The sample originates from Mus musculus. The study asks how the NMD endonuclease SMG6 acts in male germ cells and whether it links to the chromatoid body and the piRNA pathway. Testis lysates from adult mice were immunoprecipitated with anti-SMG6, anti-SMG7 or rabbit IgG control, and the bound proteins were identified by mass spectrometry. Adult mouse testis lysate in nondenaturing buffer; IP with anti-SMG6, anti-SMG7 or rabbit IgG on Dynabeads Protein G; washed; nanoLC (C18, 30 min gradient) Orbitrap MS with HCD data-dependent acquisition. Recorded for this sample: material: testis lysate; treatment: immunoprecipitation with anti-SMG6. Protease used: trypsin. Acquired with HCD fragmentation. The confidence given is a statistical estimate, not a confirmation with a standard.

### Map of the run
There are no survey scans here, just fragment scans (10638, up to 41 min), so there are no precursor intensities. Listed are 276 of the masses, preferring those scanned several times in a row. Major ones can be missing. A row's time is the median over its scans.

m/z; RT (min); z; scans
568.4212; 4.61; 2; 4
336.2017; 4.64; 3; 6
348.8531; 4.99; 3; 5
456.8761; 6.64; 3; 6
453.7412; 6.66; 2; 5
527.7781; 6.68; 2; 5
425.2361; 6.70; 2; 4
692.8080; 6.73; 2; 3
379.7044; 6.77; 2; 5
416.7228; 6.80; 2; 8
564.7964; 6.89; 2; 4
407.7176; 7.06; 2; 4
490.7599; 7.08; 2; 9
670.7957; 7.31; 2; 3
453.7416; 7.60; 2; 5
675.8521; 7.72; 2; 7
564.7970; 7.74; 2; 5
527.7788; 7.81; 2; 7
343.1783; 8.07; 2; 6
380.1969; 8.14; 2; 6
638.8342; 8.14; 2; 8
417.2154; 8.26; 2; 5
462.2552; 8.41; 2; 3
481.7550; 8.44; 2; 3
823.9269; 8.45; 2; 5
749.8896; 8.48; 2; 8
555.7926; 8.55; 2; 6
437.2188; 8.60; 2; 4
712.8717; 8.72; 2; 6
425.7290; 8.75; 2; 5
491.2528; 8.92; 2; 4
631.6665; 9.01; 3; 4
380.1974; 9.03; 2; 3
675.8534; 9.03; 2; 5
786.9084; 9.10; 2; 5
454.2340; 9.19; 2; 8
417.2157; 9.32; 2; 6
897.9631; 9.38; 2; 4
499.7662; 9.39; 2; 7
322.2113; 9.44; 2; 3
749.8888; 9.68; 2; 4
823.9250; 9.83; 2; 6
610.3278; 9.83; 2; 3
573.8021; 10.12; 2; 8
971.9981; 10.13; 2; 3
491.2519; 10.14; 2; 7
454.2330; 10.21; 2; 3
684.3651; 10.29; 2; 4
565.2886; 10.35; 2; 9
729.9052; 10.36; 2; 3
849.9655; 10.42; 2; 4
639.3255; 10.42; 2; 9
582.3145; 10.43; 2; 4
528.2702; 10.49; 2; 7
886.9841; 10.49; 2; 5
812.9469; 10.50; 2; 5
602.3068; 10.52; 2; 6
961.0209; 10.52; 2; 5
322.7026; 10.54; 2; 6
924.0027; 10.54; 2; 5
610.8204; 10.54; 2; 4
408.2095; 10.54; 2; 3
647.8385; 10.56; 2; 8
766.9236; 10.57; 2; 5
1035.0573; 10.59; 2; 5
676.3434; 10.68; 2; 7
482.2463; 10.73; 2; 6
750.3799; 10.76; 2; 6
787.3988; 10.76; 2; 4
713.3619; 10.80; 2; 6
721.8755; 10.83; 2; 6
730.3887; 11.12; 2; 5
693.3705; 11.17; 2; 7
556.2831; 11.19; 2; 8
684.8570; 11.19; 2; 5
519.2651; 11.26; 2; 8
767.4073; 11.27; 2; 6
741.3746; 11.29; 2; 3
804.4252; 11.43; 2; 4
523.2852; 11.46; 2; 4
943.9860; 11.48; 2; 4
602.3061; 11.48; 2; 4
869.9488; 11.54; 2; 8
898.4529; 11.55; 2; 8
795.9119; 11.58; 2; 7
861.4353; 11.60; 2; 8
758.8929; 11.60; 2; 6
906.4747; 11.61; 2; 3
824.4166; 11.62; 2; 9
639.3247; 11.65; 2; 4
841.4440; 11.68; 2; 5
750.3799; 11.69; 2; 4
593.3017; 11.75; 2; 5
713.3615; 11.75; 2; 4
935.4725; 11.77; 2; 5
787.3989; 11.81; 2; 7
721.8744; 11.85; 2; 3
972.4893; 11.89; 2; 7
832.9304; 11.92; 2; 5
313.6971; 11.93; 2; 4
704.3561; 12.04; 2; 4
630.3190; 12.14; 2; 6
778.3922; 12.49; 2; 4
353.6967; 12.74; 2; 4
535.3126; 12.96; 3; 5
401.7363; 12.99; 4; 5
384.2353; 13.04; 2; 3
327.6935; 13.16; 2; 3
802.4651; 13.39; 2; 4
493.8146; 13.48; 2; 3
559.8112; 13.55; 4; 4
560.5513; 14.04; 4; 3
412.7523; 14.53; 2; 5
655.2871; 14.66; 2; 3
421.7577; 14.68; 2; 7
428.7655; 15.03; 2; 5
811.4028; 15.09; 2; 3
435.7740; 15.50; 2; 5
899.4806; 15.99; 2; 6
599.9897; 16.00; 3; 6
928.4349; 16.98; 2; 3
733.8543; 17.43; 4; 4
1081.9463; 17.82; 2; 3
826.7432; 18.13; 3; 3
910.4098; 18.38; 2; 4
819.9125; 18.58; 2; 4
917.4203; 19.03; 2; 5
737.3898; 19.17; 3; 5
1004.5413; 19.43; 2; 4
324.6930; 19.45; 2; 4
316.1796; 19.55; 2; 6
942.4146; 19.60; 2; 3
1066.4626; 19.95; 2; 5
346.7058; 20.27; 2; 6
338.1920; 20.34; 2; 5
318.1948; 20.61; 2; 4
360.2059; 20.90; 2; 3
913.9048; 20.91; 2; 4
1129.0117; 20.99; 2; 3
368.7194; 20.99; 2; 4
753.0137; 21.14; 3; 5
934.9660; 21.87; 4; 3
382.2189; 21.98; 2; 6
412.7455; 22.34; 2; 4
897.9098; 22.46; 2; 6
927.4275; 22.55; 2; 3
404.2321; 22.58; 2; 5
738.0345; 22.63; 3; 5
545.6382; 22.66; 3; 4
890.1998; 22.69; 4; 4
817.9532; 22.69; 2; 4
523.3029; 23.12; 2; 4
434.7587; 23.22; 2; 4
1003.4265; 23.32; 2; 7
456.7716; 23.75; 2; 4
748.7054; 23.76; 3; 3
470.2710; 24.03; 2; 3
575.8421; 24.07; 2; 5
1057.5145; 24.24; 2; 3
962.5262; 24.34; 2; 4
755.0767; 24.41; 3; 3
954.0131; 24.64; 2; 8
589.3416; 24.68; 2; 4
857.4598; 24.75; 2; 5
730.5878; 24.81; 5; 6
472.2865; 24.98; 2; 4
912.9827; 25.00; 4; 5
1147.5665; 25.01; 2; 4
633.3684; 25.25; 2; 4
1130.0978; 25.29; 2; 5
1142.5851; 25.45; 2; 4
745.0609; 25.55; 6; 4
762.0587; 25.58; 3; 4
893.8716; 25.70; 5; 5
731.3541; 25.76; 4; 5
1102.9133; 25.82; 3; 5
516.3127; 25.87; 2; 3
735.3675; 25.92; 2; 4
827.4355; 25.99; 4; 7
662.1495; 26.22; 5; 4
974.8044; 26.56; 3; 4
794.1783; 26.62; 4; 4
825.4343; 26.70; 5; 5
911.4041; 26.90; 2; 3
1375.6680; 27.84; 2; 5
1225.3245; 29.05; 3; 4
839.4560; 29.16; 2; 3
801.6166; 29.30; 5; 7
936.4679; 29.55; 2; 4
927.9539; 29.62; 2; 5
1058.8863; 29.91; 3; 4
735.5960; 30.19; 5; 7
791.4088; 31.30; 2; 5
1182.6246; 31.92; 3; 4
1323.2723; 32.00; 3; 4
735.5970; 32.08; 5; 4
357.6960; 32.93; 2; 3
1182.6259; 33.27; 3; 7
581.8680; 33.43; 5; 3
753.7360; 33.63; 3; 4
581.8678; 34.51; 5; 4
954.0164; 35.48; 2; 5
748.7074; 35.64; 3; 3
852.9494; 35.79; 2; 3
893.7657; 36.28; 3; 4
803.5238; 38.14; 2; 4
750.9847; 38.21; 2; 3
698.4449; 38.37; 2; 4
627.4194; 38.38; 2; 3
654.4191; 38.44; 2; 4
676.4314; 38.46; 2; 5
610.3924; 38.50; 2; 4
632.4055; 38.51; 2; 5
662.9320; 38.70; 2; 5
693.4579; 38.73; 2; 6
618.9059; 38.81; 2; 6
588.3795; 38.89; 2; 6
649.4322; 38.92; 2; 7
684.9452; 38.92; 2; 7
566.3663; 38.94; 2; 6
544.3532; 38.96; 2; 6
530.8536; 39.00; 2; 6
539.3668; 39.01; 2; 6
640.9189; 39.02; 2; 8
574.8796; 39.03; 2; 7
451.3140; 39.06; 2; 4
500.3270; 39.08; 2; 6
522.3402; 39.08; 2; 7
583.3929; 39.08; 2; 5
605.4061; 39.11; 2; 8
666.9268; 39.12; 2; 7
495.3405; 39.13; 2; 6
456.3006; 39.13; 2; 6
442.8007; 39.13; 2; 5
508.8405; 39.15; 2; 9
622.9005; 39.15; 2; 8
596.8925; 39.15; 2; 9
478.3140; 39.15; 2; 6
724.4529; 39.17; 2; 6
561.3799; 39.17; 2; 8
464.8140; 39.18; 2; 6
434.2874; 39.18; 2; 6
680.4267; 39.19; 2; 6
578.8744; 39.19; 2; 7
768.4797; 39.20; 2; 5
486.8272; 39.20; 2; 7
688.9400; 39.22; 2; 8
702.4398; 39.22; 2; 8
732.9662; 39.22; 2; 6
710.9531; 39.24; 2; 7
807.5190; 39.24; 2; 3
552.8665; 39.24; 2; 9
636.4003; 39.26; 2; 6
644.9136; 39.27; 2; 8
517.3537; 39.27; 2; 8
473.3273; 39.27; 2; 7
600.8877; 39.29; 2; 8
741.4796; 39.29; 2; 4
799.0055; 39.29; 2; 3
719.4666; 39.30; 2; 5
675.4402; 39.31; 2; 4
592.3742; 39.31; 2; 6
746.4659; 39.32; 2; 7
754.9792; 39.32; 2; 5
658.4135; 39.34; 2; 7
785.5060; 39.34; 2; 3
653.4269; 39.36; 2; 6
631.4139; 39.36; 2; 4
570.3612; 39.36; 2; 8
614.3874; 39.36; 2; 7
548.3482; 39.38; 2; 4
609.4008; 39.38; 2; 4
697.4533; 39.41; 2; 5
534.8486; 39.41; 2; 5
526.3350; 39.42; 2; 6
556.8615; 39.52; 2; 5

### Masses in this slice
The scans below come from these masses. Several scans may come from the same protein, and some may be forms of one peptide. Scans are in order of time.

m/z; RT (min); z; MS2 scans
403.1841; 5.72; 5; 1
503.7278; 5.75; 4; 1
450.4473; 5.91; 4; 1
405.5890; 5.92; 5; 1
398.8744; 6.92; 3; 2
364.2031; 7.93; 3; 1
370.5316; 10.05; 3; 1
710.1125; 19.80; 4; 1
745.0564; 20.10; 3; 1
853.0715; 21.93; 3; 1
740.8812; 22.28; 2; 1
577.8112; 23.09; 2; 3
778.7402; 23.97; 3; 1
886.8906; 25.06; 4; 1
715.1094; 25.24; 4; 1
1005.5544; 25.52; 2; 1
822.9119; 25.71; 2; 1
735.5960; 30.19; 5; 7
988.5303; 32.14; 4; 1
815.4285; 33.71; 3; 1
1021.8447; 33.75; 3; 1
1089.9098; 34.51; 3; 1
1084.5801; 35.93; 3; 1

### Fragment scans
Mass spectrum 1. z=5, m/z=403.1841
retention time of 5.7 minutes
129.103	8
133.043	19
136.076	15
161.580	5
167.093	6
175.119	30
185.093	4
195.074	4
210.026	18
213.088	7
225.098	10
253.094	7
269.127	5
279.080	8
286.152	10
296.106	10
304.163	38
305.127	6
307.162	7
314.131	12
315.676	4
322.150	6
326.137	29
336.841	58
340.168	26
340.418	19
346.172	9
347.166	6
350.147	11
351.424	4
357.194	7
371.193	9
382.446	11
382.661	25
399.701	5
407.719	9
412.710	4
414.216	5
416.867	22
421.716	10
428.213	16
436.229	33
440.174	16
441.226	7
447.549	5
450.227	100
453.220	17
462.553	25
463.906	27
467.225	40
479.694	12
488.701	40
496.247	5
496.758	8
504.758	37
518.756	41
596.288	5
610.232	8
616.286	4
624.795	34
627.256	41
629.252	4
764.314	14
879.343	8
Best candidate: GRRENQTGHPDHC(cam)YER - 0.99
Fragment assignments: 133.043 C(cam) immonium; 136.076 Y immonium; 175.119 y1+; 185.093 PD-CO internal; 213.088 PD internal; 225.098 DH-CO internal; 253.094 DH internal; 286.152 y2-H2O+; 304.163 y2+; 305.127 y4-H2O++; 307.162 b5++; 314.131 y4++; 326.137 y7+++; 346.172 b9+++; 350.147 HPD internal; 371.193 b6++; 382.661 y5++; 412.710 b7-H2O++; 416.867 b11+++; 421.716 b7++; 440.174 y6++; 441.226 b8-H2O++; 450.227 b8++; 462.553 b12+++; 467.225 y3+; 479.694 y7-H2O++; 488.701 y7++; 518.756 b9++; 596.288 b5-NH3+; 610.232 y4-NH3+; 616.286 b11-NH3++; 624.795 b11++; 627.256 y4+; 764.314 y5+; 879.343 y6+

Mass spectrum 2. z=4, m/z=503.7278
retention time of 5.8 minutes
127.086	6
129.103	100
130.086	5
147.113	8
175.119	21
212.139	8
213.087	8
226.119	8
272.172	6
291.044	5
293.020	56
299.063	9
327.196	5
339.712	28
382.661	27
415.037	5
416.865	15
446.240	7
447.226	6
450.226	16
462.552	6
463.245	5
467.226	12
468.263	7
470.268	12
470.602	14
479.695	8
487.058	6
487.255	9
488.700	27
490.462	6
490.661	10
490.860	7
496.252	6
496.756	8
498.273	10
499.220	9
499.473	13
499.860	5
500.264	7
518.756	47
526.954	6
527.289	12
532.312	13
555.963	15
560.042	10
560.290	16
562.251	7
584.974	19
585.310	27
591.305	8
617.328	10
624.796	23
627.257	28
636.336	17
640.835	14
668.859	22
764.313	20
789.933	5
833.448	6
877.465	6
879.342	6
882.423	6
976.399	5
The same neutral mass as scan 1, in a different charge state and at about the same time. The peaks in common include scan 1's b12+++, y1+, y3+, y4+, y5+, y5++, y6+ and y7++.
Best candidate: GRRENQTGHPDHC(cam)YER - 0.90
Fragment assignments: 175.119 y1+; 382.661 y5++; 416.865 b11+++; 450.226 b8++; 462.552 b12+++; 467.226 y3+; 479.695 y7-H2O++; 488.700 y7++; 499.220 prec-H2O++++; 499.473 prec-NH3++++; 518.756 b9++; 624.796 b11++; 627.257 y4+; 764.313 y5+; 879.342 y6+; 882.423 b8-NH3+; 976.399 y7+

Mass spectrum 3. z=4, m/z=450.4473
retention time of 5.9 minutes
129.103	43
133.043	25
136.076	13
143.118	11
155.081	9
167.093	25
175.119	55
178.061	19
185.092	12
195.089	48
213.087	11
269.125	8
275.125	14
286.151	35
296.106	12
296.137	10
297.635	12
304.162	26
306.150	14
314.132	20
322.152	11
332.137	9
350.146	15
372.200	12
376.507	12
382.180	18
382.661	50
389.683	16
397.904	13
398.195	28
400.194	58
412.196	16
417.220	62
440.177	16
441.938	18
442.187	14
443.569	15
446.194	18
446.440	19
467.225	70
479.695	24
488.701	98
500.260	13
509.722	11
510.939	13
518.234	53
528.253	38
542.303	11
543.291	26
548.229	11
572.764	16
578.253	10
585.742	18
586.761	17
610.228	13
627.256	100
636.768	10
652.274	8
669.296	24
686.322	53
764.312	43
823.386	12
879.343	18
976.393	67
Relative to scan 2, the neutral mass is about 213.12 Da lighter. Recurring here: that scan's y1+, y3+, y4+, y5+, y5++, y6+, y7+ and y7++. Moved by the same mass, divided by the ion's charge: that scan's b9++ to 412.196 (b7++ here), b11++ to 518.234 (b9++ here).
Best candidate: RENQTGHPDHC(cam)YER - 0.99
Fragment assignments: 133.043 C(cam) immonium; 136.076 Y immonium; 167.093 GH-CO internal; 175.119 y1+; 185.092 PD-CO internal; 195.089 GH internal; 213.087 PD internal; 269.125 b2-NH3+; 286.151 b2+; 296.137 TGH internal; 304.162 y2+; 306.150 b5-H2O++; 314.132 y4++; 350.146 HPD internal; 372.200 a3+; 382.180 b3-H2O+; 382.661 y5++; 400.194 b3+; 412.196 b7++; 440.177 y6++; 446.194 prec-NH3++++; 446.440 prec-NH3++++ iso1; 467.225 y3+; 479.695 y7-H2O++; 488.701 y7++; 500.260 a4+; 509.722 b9-NH3++; 518.234 b9++; 528.253 b4+; 548.229 y13+++; 578.253 b10-NH3++; 585.742 y9++; 586.761 b10++; 610.228 y4-NH3+; 627.256 y4+; 669.296 b6-NH3+; 686.322 b6+; 764.312 y5+; 823.386 b7+; 879.343 y6+; 976.393 y7+

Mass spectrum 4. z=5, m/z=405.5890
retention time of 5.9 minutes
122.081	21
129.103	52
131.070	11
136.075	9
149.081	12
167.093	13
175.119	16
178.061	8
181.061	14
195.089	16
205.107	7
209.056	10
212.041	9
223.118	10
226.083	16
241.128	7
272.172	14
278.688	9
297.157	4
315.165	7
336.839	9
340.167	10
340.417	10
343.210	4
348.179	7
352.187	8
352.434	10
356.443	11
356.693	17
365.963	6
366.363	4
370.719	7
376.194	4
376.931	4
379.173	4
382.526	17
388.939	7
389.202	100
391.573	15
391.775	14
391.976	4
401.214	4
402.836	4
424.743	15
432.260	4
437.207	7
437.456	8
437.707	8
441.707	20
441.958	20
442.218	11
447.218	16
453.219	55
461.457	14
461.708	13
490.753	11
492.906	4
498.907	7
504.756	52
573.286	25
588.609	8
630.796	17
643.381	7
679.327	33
Best candidate: ENQTGHPDHC(cam)YERKPR - 0.99
Fragment assignments: 136.075 Y immonium; 175.119 y1+; 226.083 b2-H2O+; 272.172 y2+; 278.688 y4++; 336.839 y7+++; 343.210 y5++; 382.526 y8+++; 424.743 y6++; 453.219 y10+++; 498.907 y11+++; 504.756 y7++; 573.286 y8++; 630.796 y9++; 679.327 y10++

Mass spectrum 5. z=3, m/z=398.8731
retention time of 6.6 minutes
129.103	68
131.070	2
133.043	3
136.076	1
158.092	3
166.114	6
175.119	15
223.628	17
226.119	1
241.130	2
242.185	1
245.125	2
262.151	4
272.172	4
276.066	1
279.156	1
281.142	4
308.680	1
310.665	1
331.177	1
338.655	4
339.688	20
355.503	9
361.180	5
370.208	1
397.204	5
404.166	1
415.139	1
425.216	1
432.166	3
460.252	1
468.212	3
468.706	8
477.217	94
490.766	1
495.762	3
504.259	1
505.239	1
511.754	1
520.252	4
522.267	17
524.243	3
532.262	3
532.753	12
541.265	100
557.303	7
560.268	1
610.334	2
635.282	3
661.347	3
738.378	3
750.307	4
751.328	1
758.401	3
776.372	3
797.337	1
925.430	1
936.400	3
Best candidate: IKC(cam)DRPYSR - 0.99
Fragment assignments: 133.043 C(cam) immonium; 136.076 Y immonium; 158.092 y1-NH3+; 175.119 y1+; 242.185 b2+; 245.125 y2-NH3+; 262.151 y2+; 276.066 C(cam)D internal; 331.177 y5-NH3++; 339.688 y5++; 361.180 y8+++; 397.204 y6++; 425.216 y3+; 432.166 C(cam)DR internal; 468.212 y7-H2O++; 468.706 y7-NH3++; 477.217 y7++; 504.259 y4-H2O+; 505.239 y4-NH3+; 522.267 y4+; 532.262 y8-H2O++; 532.753 y8-NH3++; 541.265 y8++; 661.347 y5-NH3+; 776.372 y6-NH3+; 936.400 y7-NH3+

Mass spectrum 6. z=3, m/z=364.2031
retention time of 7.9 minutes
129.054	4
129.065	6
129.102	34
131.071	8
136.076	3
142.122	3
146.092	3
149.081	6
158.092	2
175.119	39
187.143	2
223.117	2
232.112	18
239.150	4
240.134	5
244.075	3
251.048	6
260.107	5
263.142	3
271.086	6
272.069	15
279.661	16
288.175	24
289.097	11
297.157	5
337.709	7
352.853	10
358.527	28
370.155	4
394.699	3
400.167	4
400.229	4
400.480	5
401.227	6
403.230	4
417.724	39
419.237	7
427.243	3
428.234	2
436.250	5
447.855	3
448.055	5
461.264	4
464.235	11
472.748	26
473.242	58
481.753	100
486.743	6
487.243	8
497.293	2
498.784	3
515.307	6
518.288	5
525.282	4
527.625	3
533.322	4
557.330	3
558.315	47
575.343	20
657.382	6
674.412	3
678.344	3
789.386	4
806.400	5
Best candidate: KQC(cam)VPFRR - 0.99
Fragment assignments: 158.092 y1-NH3+; 175.119 y1+; 232.112 C(cam)V-CO internal; 239.150 b2-H2O+; 240.134 b2-NH3+; 260.107 C(cam)V internal; 279.661 y4-NH3++; 288.175 y4++; 289.097 QC(cam) internal; 337.709 y5++; 358.527 prec-NH3+++; 400.167 b3-NH3+; 401.227 PFR internal; 417.724 y6++; 461.264 y3-NH3+; 473.242 y7-NH3++; 481.753 y7++; 557.330 y4-H2O+; 558.315 y4-NH3+; 575.343 y4+; 657.382 y5-NH3+; 674.412 y5+

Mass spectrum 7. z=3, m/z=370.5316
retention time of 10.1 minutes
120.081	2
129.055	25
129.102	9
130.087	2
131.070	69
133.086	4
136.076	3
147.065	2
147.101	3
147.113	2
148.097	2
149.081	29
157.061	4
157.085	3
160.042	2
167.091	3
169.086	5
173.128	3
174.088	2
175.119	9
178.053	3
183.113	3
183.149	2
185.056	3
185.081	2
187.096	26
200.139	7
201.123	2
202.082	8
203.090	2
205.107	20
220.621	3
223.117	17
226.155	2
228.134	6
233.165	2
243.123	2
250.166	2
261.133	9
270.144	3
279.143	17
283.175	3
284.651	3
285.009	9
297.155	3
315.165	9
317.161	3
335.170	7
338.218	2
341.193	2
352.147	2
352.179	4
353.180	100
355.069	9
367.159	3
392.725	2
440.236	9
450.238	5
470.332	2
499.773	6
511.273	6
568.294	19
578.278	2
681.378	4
Best candidate: SNLNIGAAGHR - 0.99
Fragment assignments: 174.088 a2+; 175.119 y1+; 185.056 b2-NH3+; 202.082 b2+; 220.621 y4++; 284.651 y6++; 297.155 b3-H2O+; 315.165 b3+; 341.193 y7++; 440.236 y4+; 511.273 y5+; 568.294 y6+; 681.378 y7+

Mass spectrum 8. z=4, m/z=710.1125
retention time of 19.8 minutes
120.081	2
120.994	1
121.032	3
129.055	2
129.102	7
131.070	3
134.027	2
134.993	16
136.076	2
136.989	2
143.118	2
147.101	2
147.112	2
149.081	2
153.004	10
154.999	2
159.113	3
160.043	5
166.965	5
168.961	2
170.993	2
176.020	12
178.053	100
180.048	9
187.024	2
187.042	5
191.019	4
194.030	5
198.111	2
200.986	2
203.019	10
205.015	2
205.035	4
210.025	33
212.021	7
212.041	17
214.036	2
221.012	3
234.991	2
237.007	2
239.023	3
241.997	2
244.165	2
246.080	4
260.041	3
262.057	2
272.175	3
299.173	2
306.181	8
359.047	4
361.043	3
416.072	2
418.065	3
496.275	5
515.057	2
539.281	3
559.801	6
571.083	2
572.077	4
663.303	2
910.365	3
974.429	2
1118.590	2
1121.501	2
Best candidate: IRKGVSASSVPFTPSSPLLSC(cam)SQEGSR isolated at M+3 - 0.50; or something else - 0.50
Fragment assignments: 120.081 F immonium; 663.303 y6+; 910.365 y8+

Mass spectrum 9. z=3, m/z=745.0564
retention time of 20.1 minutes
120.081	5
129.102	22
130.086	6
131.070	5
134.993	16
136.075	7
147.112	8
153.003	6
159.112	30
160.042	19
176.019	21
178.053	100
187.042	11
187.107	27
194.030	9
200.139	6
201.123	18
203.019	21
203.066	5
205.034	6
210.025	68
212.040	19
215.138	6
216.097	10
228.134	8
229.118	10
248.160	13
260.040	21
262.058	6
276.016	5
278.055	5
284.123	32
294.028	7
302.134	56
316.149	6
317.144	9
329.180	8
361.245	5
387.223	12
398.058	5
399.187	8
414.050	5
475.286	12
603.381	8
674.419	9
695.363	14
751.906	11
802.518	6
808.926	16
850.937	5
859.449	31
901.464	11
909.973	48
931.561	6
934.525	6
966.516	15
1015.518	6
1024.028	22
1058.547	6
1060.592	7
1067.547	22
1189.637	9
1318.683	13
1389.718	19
Best candidate: VSDLTTNLAEEEEKAKNLTK - 0.99
Fragment assignments: 129.102 y1-H2O+; 130.086 y1-NH3+; 147.112 y1+; 159.112 a2+; 187.107 b2+; 200.139 KA internal; 201.123 DL-CO internal; 203.066 SD internal; 215.138 LT internal; 216.097 TN internal; 228.134 NL internal; 229.118 DL internal; 248.160 y2+; 284.123 b3-H2O+; 302.134 b3+; 316.149 SDL internal; 317.144 TTN internal; 329.180 TNL internal; 361.245 y3+; 475.286 y4+; 603.381 y5+; 674.419 y6+; 695.363 y12++; 751.906 y13++; 802.518 y7+; 808.926 y14++; 850.937 y15-NH3++; 859.449 y15++; 901.464 y16-NH3++; 909.973 y16++; 931.561 y8+; 966.516 y17++; 1015.518 y18-NH3++; 1024.028 y18++; 1058.547 y19-H2O++; 1060.592 y9+; 1067.547 y19++; 1189.637 y10+; 1318.683 y11+; 1389.718 y12+

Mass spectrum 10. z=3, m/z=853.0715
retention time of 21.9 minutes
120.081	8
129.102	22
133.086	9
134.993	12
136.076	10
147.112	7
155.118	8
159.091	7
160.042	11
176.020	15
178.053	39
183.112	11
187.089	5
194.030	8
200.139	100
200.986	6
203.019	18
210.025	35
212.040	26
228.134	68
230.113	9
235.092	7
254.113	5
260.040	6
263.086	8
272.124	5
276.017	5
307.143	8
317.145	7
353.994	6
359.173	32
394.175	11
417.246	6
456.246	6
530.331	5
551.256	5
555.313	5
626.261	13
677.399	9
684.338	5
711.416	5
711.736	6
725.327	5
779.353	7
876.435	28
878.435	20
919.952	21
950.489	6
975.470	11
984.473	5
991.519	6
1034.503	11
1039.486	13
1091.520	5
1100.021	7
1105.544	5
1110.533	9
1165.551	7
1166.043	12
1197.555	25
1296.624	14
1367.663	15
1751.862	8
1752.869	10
Best candidate: NIMMTQSPSSLAVSAGEKVTMSC(cam)K - 0.99
Fragment assignments: 129.102 y1-H2O+; 147.112 y1+; 200.139 a2+; 228.134 b2+; 230.113 TQ internal; 235.092 MM-CO internal; 254.113 SPS-H2O internal; 263.086 MM internal; 272.124 SPS internal; 307.143 y2+; 317.145 TQS internal; 359.173 b3+; 394.175 y3+; 456.246 PSSLA internal; 555.313 PSSLAV internal; 626.261 y5+; 684.338 y13++; 725.327 y6+; 876.435 y17++; 919.952 y18++; 975.470 y19-NH3++; 1034.503 y20++; 1039.486 y9+; 1091.520 y21-NH3++; 1100.021 y21++; 1110.533 y10+; 1165.551 y22++; 1166.043 y22++ iso1; 1197.555 y11+; 1296.624 y12+; 1367.663 y13+; 1751.862 y17+; 1752.869 y17+ iso1

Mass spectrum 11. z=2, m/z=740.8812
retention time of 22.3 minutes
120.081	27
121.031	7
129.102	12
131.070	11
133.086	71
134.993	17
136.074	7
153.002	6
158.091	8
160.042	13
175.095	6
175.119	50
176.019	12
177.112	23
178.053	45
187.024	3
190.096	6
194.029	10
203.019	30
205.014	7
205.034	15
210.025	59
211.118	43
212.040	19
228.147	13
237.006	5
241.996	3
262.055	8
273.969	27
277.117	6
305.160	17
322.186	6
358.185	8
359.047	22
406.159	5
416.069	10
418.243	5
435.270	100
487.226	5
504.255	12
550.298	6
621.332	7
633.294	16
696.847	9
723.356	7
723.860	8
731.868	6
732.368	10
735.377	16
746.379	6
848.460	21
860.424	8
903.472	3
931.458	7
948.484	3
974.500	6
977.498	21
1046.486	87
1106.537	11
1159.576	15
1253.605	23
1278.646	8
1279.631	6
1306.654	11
Best candidate: ARFEELNADLFR - 0.99
Fragment assignments: 120.081 F immonium; 158.091 y1-NH3+; 175.119 y1+; 211.118 b2-NH3+; 228.147 b2+; 277.117 FE internal; 305.160 y2-NH3+; 322.186 y2+; 358.185 b3-NH3+; 406.159 FEE internal; 418.243 y3-NH3+; 435.270 y3+; 487.226 b4-NH3+; 504.255 b4+; 550.298 y4+; 621.332 y5+; 633.294 b5+; 696.847 y11-NH3++; 731.868 prec-H2O++; 732.368 prec-NH3++; 735.377 y6+; 746.379 b6+; 848.460 y7+; 860.424 b7+; 931.458 b8+; 977.498 y8+; 1046.486 b9+; 1106.537 y9+; 1159.576 b10+; 1253.605 y10+; 1278.646 a11+; 1306.654 b11+

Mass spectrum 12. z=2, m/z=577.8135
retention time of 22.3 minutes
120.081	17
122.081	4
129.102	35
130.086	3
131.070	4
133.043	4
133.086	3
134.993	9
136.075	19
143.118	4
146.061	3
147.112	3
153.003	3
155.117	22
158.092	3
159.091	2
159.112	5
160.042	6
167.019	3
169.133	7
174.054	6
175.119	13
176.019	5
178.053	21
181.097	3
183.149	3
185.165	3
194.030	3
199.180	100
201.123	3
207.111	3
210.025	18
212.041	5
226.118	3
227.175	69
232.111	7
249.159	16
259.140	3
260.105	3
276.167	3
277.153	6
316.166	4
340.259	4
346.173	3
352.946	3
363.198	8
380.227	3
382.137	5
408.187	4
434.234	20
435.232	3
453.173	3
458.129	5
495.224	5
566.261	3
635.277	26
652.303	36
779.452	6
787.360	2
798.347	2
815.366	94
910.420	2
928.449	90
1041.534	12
Best candidate: LLIYW(diox)ASTR - 0.90
Fragment assignments: 136.075 Y immonium; 158.092 y1-NH3+; 159.091 W immonium; 175.119 y1+; 199.180 a2+; 227.175 b2+; 249.159 IY-CO internal; 259.140 y2-NH3+; 276.167 y2+; 277.153 IY internal; 340.259 b3+; 346.173 y3-NH3+; 363.198 y3+; 382.137 YW(diox) internal; 408.187 y6++; 434.234 y4+; 453.173 YW(diox)A internal; 495.224 IYW(diox) internal; 566.261 IYW(diox)A internal; 635.277 y5-NH3+; 652.303 y5+; 798.347 y6-NH3+; 815.366 y6+; 928.449 y7+; 1041.534 y8+

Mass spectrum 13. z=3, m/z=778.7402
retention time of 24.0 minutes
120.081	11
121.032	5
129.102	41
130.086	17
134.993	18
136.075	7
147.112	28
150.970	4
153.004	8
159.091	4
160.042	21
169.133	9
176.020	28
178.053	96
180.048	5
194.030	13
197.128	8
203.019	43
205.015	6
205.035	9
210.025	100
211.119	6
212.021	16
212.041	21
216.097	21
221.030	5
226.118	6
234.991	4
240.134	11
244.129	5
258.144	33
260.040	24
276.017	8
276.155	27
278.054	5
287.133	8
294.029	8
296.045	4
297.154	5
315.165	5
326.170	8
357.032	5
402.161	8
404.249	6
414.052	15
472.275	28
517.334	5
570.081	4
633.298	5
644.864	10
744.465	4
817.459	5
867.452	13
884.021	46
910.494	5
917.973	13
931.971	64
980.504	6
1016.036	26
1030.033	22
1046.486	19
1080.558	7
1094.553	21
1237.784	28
Best candidate: ARFEELNADLFRGTLEPVEK - 0.90
Fragment assignments: 120.081 F immonium; 129.102 y1-H2O+; 130.086 y1-NH3+; 147.112 y1+; 211.119 b2-NH3+; 258.144 y2-H2O+; 276.155 y2+; 326.170 EPV internal; 472.275 y4+; 633.298 b5+; 644.864 y11++; 867.452 b15++; 931.971 b16++; 980.504 b17++; 1030.033 b18++; 1046.486 b9+; 1094.553 b19++

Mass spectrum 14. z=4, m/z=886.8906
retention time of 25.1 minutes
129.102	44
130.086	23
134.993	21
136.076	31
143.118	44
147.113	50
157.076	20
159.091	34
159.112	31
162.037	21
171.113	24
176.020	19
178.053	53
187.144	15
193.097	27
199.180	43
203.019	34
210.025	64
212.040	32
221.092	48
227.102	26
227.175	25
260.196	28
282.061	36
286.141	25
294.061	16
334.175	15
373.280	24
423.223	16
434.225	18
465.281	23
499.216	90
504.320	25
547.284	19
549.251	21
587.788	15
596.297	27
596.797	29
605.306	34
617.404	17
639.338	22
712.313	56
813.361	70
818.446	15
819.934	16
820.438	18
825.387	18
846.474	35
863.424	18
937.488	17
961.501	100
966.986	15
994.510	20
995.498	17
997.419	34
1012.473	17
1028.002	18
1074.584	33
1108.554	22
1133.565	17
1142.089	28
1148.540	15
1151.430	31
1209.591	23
Best candidate: no reliable match

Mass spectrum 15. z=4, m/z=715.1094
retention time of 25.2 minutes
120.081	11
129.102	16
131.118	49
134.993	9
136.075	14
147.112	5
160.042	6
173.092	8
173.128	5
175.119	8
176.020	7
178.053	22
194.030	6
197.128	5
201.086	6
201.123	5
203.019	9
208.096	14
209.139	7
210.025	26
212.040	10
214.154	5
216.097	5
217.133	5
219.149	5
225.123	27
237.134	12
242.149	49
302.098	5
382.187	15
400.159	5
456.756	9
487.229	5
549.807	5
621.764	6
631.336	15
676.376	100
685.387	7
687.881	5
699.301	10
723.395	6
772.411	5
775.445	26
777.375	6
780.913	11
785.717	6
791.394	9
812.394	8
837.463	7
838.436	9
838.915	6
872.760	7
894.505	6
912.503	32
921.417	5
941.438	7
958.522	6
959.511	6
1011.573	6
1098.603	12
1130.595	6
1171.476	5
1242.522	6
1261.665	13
Best candidate: LQPFHSTELEDDAIYSVHVPAGLYR - 0.99
Fragment assignments: 120.081 F immonium; 136.075 Y immonium; 175.119 y1+; 197.128 VP internal; 209.139 VH-CO internal; 214.154 a2+; 225.123 b2-NH3+; 237.134 VH internal; 242.149 b2+; 302.098 DDA internal; 382.187 PFH internal; 456.756 y8++; 487.229 YSVH internal; 549.807 y10++; 631.336 y11++; 676.376 y6+; 687.881 y12++; 723.395 y13++; 775.445 y7+; 780.913 y14++; 791.394 y21+++; 872.760 y23+++; 912.503 y8+; 1011.573 y9+; 1098.603 y10+; 1261.665 y11+

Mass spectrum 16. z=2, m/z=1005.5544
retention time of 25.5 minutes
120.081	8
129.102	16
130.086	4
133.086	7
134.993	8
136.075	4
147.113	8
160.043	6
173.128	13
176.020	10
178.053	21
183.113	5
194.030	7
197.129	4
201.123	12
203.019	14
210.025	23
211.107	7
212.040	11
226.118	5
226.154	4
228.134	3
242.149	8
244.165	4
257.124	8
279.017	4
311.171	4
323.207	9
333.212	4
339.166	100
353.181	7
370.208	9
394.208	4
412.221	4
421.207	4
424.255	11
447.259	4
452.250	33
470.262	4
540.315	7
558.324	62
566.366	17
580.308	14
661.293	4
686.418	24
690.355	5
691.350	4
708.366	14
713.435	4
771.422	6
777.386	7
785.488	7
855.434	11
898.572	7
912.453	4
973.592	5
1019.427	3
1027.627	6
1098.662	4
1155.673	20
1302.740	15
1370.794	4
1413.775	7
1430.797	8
Best candidate: (ac)-EVQLQQSGAELVKPGASVK - 0.90
Fragment assignments: 129.102 y1-H2O+; 130.086 y1-NH3+; 147.113 y1+; 226.118 PGA internal; 333.212 y3+; 370.208 QLQ internal; 412.221 PGASV internal; 540.315 y6-H2O+; 558.324 y6+; 686.418 y7+; 785.488 y8+; 898.572 y9+; 1098.662 y11+; 1155.673 y12+

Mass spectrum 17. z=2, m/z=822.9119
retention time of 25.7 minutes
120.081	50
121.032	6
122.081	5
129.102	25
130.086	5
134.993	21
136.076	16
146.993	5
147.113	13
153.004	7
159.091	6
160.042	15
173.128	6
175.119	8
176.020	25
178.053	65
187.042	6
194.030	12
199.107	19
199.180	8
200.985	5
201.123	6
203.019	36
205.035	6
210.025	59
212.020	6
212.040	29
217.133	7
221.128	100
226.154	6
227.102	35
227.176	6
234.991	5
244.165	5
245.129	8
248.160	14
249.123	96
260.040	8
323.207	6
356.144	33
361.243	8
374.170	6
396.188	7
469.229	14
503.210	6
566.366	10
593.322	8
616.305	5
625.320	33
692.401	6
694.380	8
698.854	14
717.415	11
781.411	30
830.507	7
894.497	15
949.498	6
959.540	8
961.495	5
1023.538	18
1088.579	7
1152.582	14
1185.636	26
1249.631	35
Best candidate: TFFPEEISSM(ox)VLTK - 0.99
Fragment assignments: 120.081 F immonium; 129.102 y1-H2O+; 130.086 y1-NH3+; 147.113 y1+; 173.128 IS-CO internal; 199.107 PE-CO internal; 201.123 IS internal; 217.133 FP-CO internal; 221.128 a2+; 227.102 PE internal; 245.129 FP internal; 248.160 y2+; 249.123 b2+; 356.144 PEE internal; 361.243 y3+; 374.170 FPE internal; 396.188 b3+; 469.229 PEEI internal; 503.210 FPEE internal; 593.322 y11-CH4SO++; 625.320 y11++; 694.380 y6+; 698.854 y12++; 717.415 y7-CH4SO+; 781.411 y7+; 894.497 y8+; 959.540 y9-CH4SO+; 1023.538 y9+; 1088.579 y10-CH4SO+; 1152.582 y10+; 1185.636 y11-CH4SO+; 1249.631 y11+

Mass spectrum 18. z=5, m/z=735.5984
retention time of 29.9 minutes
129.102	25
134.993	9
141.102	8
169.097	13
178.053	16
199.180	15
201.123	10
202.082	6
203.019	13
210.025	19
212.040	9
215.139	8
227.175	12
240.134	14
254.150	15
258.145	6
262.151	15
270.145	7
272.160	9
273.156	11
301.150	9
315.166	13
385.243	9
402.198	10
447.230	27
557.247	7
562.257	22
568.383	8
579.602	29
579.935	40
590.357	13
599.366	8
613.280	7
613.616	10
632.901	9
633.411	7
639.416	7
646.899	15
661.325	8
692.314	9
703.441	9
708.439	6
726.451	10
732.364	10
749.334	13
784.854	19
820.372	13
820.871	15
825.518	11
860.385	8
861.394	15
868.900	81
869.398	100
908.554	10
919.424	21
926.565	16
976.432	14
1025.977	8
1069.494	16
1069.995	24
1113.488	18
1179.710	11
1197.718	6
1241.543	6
Best candidate: no peptide assigned

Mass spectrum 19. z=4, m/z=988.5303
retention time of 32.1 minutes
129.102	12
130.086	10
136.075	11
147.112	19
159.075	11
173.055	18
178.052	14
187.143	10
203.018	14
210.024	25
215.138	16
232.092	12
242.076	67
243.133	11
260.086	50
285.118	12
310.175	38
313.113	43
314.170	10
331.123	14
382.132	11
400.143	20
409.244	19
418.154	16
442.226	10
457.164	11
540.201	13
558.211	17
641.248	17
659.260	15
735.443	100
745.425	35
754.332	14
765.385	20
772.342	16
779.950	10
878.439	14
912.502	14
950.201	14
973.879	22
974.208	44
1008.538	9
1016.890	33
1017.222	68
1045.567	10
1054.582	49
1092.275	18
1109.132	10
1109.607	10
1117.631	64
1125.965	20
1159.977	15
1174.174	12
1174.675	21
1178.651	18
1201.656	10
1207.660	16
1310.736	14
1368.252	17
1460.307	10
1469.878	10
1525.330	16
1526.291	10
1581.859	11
Best candidate: DGSASGTTLLEALDC(cam)ILPPTRPTDKPLRLPLQDVYK - 0.98
Fragment assignments: 129.102 y1-H2O+; 130.086 y1-NH3+; 136.075 Y immonium; 147.112 y1+; 159.075 SA internal; 173.055 b2+; 187.143 TL-CO internal; 215.138 TL internal; 232.092 a3+; 242.076 b3-H2O+; 243.133 LE internal; 260.086 b3+; 310.175 y2+; 313.113 b4-H2O+; 314.170 LEA internal; 331.123 b4+; 400.143 b5-H2O+; 409.244 y3+; 418.154 b5+; 442.226 PTDK internal; 457.164 b6-H2O+; 558.211 b7-H2O+; 659.260 b8-H2O+; 735.443 y12++; 745.425 y19+++; 772.342 b9-H2O+; 912.502 y23+++; 950.201 y24+++; 973.879 y25+++; 974.208 y25+++ iso1; 1016.890 y26+++; 1017.222 y26+++ iso1; 1054.582 y27+++; 1092.275 y28+++; 1109.132 y19-NH3++; 1117.631 y19++; 1125.965 y29+++; 1174.174 y20++; 1174.675 y20++ iso1; 1178.651 y31+++; 1207.660 y32+++; 1310.736 y22++; 1368.252 y23++; 1460.307 y25++; 1469.878 y12+

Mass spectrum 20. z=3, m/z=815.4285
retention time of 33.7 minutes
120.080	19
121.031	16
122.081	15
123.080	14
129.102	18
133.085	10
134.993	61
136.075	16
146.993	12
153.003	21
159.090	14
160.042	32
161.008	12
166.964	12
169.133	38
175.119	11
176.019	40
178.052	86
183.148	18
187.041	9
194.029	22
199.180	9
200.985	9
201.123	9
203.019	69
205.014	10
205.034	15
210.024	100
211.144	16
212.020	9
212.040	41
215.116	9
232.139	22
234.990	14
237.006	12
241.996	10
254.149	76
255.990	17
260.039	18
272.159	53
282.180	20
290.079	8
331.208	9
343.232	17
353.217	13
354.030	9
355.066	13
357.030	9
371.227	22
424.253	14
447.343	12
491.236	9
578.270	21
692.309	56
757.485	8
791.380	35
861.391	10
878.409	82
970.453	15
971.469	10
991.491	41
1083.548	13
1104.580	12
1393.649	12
Best candidate: ASIVPLAAASGLC(cam)ELLSVNSC(cam)VGR - 0.99
Fragment assignments: 175.119 y1+; 215.116 y2-NH3+; 232.139 y2+; 254.149 b3-H2O+; 272.159 b3+; 282.180 PLA internal; 331.208 y3+; 343.232 a4+; 353.217 b4-H2O+; 371.227 b4+; 424.253 PLAAA internal; 491.236 y4+; 578.270 y5+; 692.309 y6+; 791.380 y7+; 861.391 y8-NH3+; 878.409 y8+; 991.491 y9+; 1104.580 y10+; 1393.649 y12+

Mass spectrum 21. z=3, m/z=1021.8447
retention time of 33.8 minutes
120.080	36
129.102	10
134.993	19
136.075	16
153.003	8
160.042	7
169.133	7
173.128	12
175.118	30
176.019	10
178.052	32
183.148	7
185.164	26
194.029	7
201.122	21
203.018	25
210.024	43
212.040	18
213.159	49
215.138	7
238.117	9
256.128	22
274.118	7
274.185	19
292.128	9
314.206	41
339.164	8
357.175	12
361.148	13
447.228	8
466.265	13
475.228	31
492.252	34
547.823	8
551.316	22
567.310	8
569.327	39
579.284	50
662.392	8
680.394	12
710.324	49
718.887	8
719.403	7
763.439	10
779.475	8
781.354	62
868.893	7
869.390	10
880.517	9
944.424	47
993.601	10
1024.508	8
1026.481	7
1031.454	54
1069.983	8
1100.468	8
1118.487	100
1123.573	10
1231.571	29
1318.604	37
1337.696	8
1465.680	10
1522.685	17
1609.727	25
Best candidate: LVTPTPGLTLTC(cam)TVSGFSLSSYDM(ox)GWVR isolated at M+2 - 0.45; or something else - 0.55
Fragment assignments: 120.080 F immonium; 136.075 Y immonium; 175.118 y1+; 185.164 a2+; 213.159 b2+; 274.185 y2+; 314.206 b3+; 779.475 b8+; 880.517 b9+; 993.601 b10+; 1337.696 b13-H2O+; 1465.680 y27-H2O++

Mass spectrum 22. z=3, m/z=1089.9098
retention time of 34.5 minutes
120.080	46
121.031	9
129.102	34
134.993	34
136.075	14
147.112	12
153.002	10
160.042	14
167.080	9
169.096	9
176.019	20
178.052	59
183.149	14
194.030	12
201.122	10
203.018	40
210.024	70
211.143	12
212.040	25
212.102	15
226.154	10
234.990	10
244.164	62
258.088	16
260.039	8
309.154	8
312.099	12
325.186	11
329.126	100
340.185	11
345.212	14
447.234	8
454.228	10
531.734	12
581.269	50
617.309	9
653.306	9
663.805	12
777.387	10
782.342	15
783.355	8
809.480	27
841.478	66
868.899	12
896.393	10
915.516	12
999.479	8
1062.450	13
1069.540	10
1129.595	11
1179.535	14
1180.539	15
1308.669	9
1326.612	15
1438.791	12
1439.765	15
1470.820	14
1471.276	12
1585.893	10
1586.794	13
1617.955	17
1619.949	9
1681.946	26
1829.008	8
Best candidate: C(cam)PAPNLEGGPSVFIFPPNIKDVLM(ox)ISLTPK - 0.90
Fragment assignments: 120.080 F immonium; 129.102 y1-H2O+; 147.112 y1+; 212.102 GGP internal; 226.154 y2-H2O+; 244.164 y2+; 258.088 b2+; 309.154 PPN internal; 325.186 PNL internal; 329.126 b3+; 345.212 y3+; 454.228 PNLE internal; 653.306 b6+; 782.342 b7+; 809.480 y15-CH4SO++; 841.478 y15++; 896.393 b9+; 1062.450 b11-H2O+; 1179.535 b12+; 1180.539 b12+ iso1; 1326.612 b13+; 1470.820 y13-NH3+; 1617.955 y15-CH4SO+; 1681.946 y15+; 1829.008 y16+

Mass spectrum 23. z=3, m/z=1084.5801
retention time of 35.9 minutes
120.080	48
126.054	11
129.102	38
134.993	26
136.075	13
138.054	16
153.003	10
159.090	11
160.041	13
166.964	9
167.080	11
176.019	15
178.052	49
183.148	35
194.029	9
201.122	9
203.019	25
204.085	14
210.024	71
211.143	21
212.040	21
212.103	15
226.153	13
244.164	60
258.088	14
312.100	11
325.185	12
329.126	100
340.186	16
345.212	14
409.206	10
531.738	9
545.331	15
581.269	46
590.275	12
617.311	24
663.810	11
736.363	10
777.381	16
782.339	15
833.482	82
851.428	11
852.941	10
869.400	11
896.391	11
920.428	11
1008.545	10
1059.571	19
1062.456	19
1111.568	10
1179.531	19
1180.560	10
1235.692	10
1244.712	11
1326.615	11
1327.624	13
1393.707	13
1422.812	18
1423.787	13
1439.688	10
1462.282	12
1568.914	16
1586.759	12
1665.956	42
Relative to scan 22, the neutral mass is about 15.99 Da lighter. The peaks in common include that scan's b2+, b3+, b7+, b9+, b12+, b13+, y2+ and y3+. Shifted by that mass, divided by the ion's charge: that scan's y15+ to 1665.956, y15++ to 833.482.
Best candidate: C(cam)PAPNLEGGPSVFIFPPNIKDVLMISLTPK - 0.90
Fragment assignments: 120.080 F immonium; 129.102 y1-H2O+; 201.122 IS internal; 212.103 PN internal; 226.153 y2-H2O+; 244.164 y2+; 258.088 b2+; 325.185 PNL internal; 329.126 b3+; 345.212 y3+; 545.331 y5+; 782.339 b7+; 833.482 y15++; 896.391 b9+; 1062.456 b11-H2O+; 1179.531 b12+; 1235.692 y23++; 1244.712 y11+; 1326.615 b13+; 1327.624 b13+ iso1; 1439.688 b14+; 1462.282 y27++; 1568.914 y14+; 1586.759 b15+; 1665.956 y15+

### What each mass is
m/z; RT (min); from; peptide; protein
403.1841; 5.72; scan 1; GRRENQTGHPDHC(cam)YER; Tdrd3
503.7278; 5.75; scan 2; GRRENQTGHPDHC(cam)YER; Tdrd3
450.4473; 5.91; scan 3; RENQTGHPDHC(cam)YER; Tdrd3
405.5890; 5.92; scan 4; ENQTGHPDHC(cam)YERKPR; Tdrd3
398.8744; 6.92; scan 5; IKC(cam)DRPYSR; Tdrd3
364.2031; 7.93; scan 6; KQC(cam)VPFRR; Rpl17
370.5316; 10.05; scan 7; SNLNIGAAGHR; Tdrd3
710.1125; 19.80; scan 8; IRKGVSASSVPFTPSSPLLSC(cam)SQEGSR isolated at M+3 (uncertain); Git1, if the peptide is right
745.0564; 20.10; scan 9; VSDLTTNLAEEEEKAKNLTK; Myh11
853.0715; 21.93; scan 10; NIMMTQSPSSLAVSAGEKVTMSC(cam)K; a variant or close relative of Igkv8-30
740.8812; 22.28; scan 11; ARFEELNADLFR; Hspa2 (or a close relative)
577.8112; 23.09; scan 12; LLIYW(diox)ASTR; Igkv8-30
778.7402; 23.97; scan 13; ARFEELNADLFRGTLEPVEK; Hspa2
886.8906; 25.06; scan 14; unknown; -
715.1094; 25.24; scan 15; LQPFHSTELEDDAIYSVHVPAGLYR; Git1
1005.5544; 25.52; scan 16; (ac)-EVQLQQSGAELVKPGASVK; Ighv1-47 (or a close relative)
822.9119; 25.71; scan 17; TFFPEEISSM(ox)VLTK; Hspa2
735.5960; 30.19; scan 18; unknown; -
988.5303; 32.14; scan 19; DGSASGTTLLEALDC(cam)ILPPTRPTDKPLRLPLQDVYK; Eef1a1
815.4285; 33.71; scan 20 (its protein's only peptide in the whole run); ASIVPLAAASGLC(cam)ELLSVNSC(cam)VGR; Mroh7 (rests on one peptide)
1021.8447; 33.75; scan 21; LVTPTPGLTLTC(cam)TVSGFSLSSYDM(ox)GWVR isolated at M+2 (only a guess); -
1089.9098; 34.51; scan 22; C(cam)PAPNLEGGPSVFIFPPNIKDVLM(ox)ISLTPK; MAb 110 heavy chain (A0A0F7QZE4)
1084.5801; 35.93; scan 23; C(cam)PAPNLEGGPSVFIFPPNIKDVLMISLTPK; MAb 110 heavy chain (A0A0F7QZE4)

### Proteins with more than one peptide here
- Scans 1, 2, 3, 4, 5 and 7: 5 peptides of Tudor domain-containing protein 3 (Tdrd3, Q91W18). These scans cover residues 252-262, 468-476 and 534-552 of its 743 residues.
- Scans 10 and 12: 2 peptides of ENSMUSG00000076577 protein (Igkv8-30, Q52L64) or of its close relatives.
- Scans 11, 13 and 17: 3 peptides of Heat shock-related 70 kDa protein 2 (Hspa2, P17156). These scans cover residues 114-127 and 303-322 of its 633 residues. 1 of the peptides could also come from a close relative.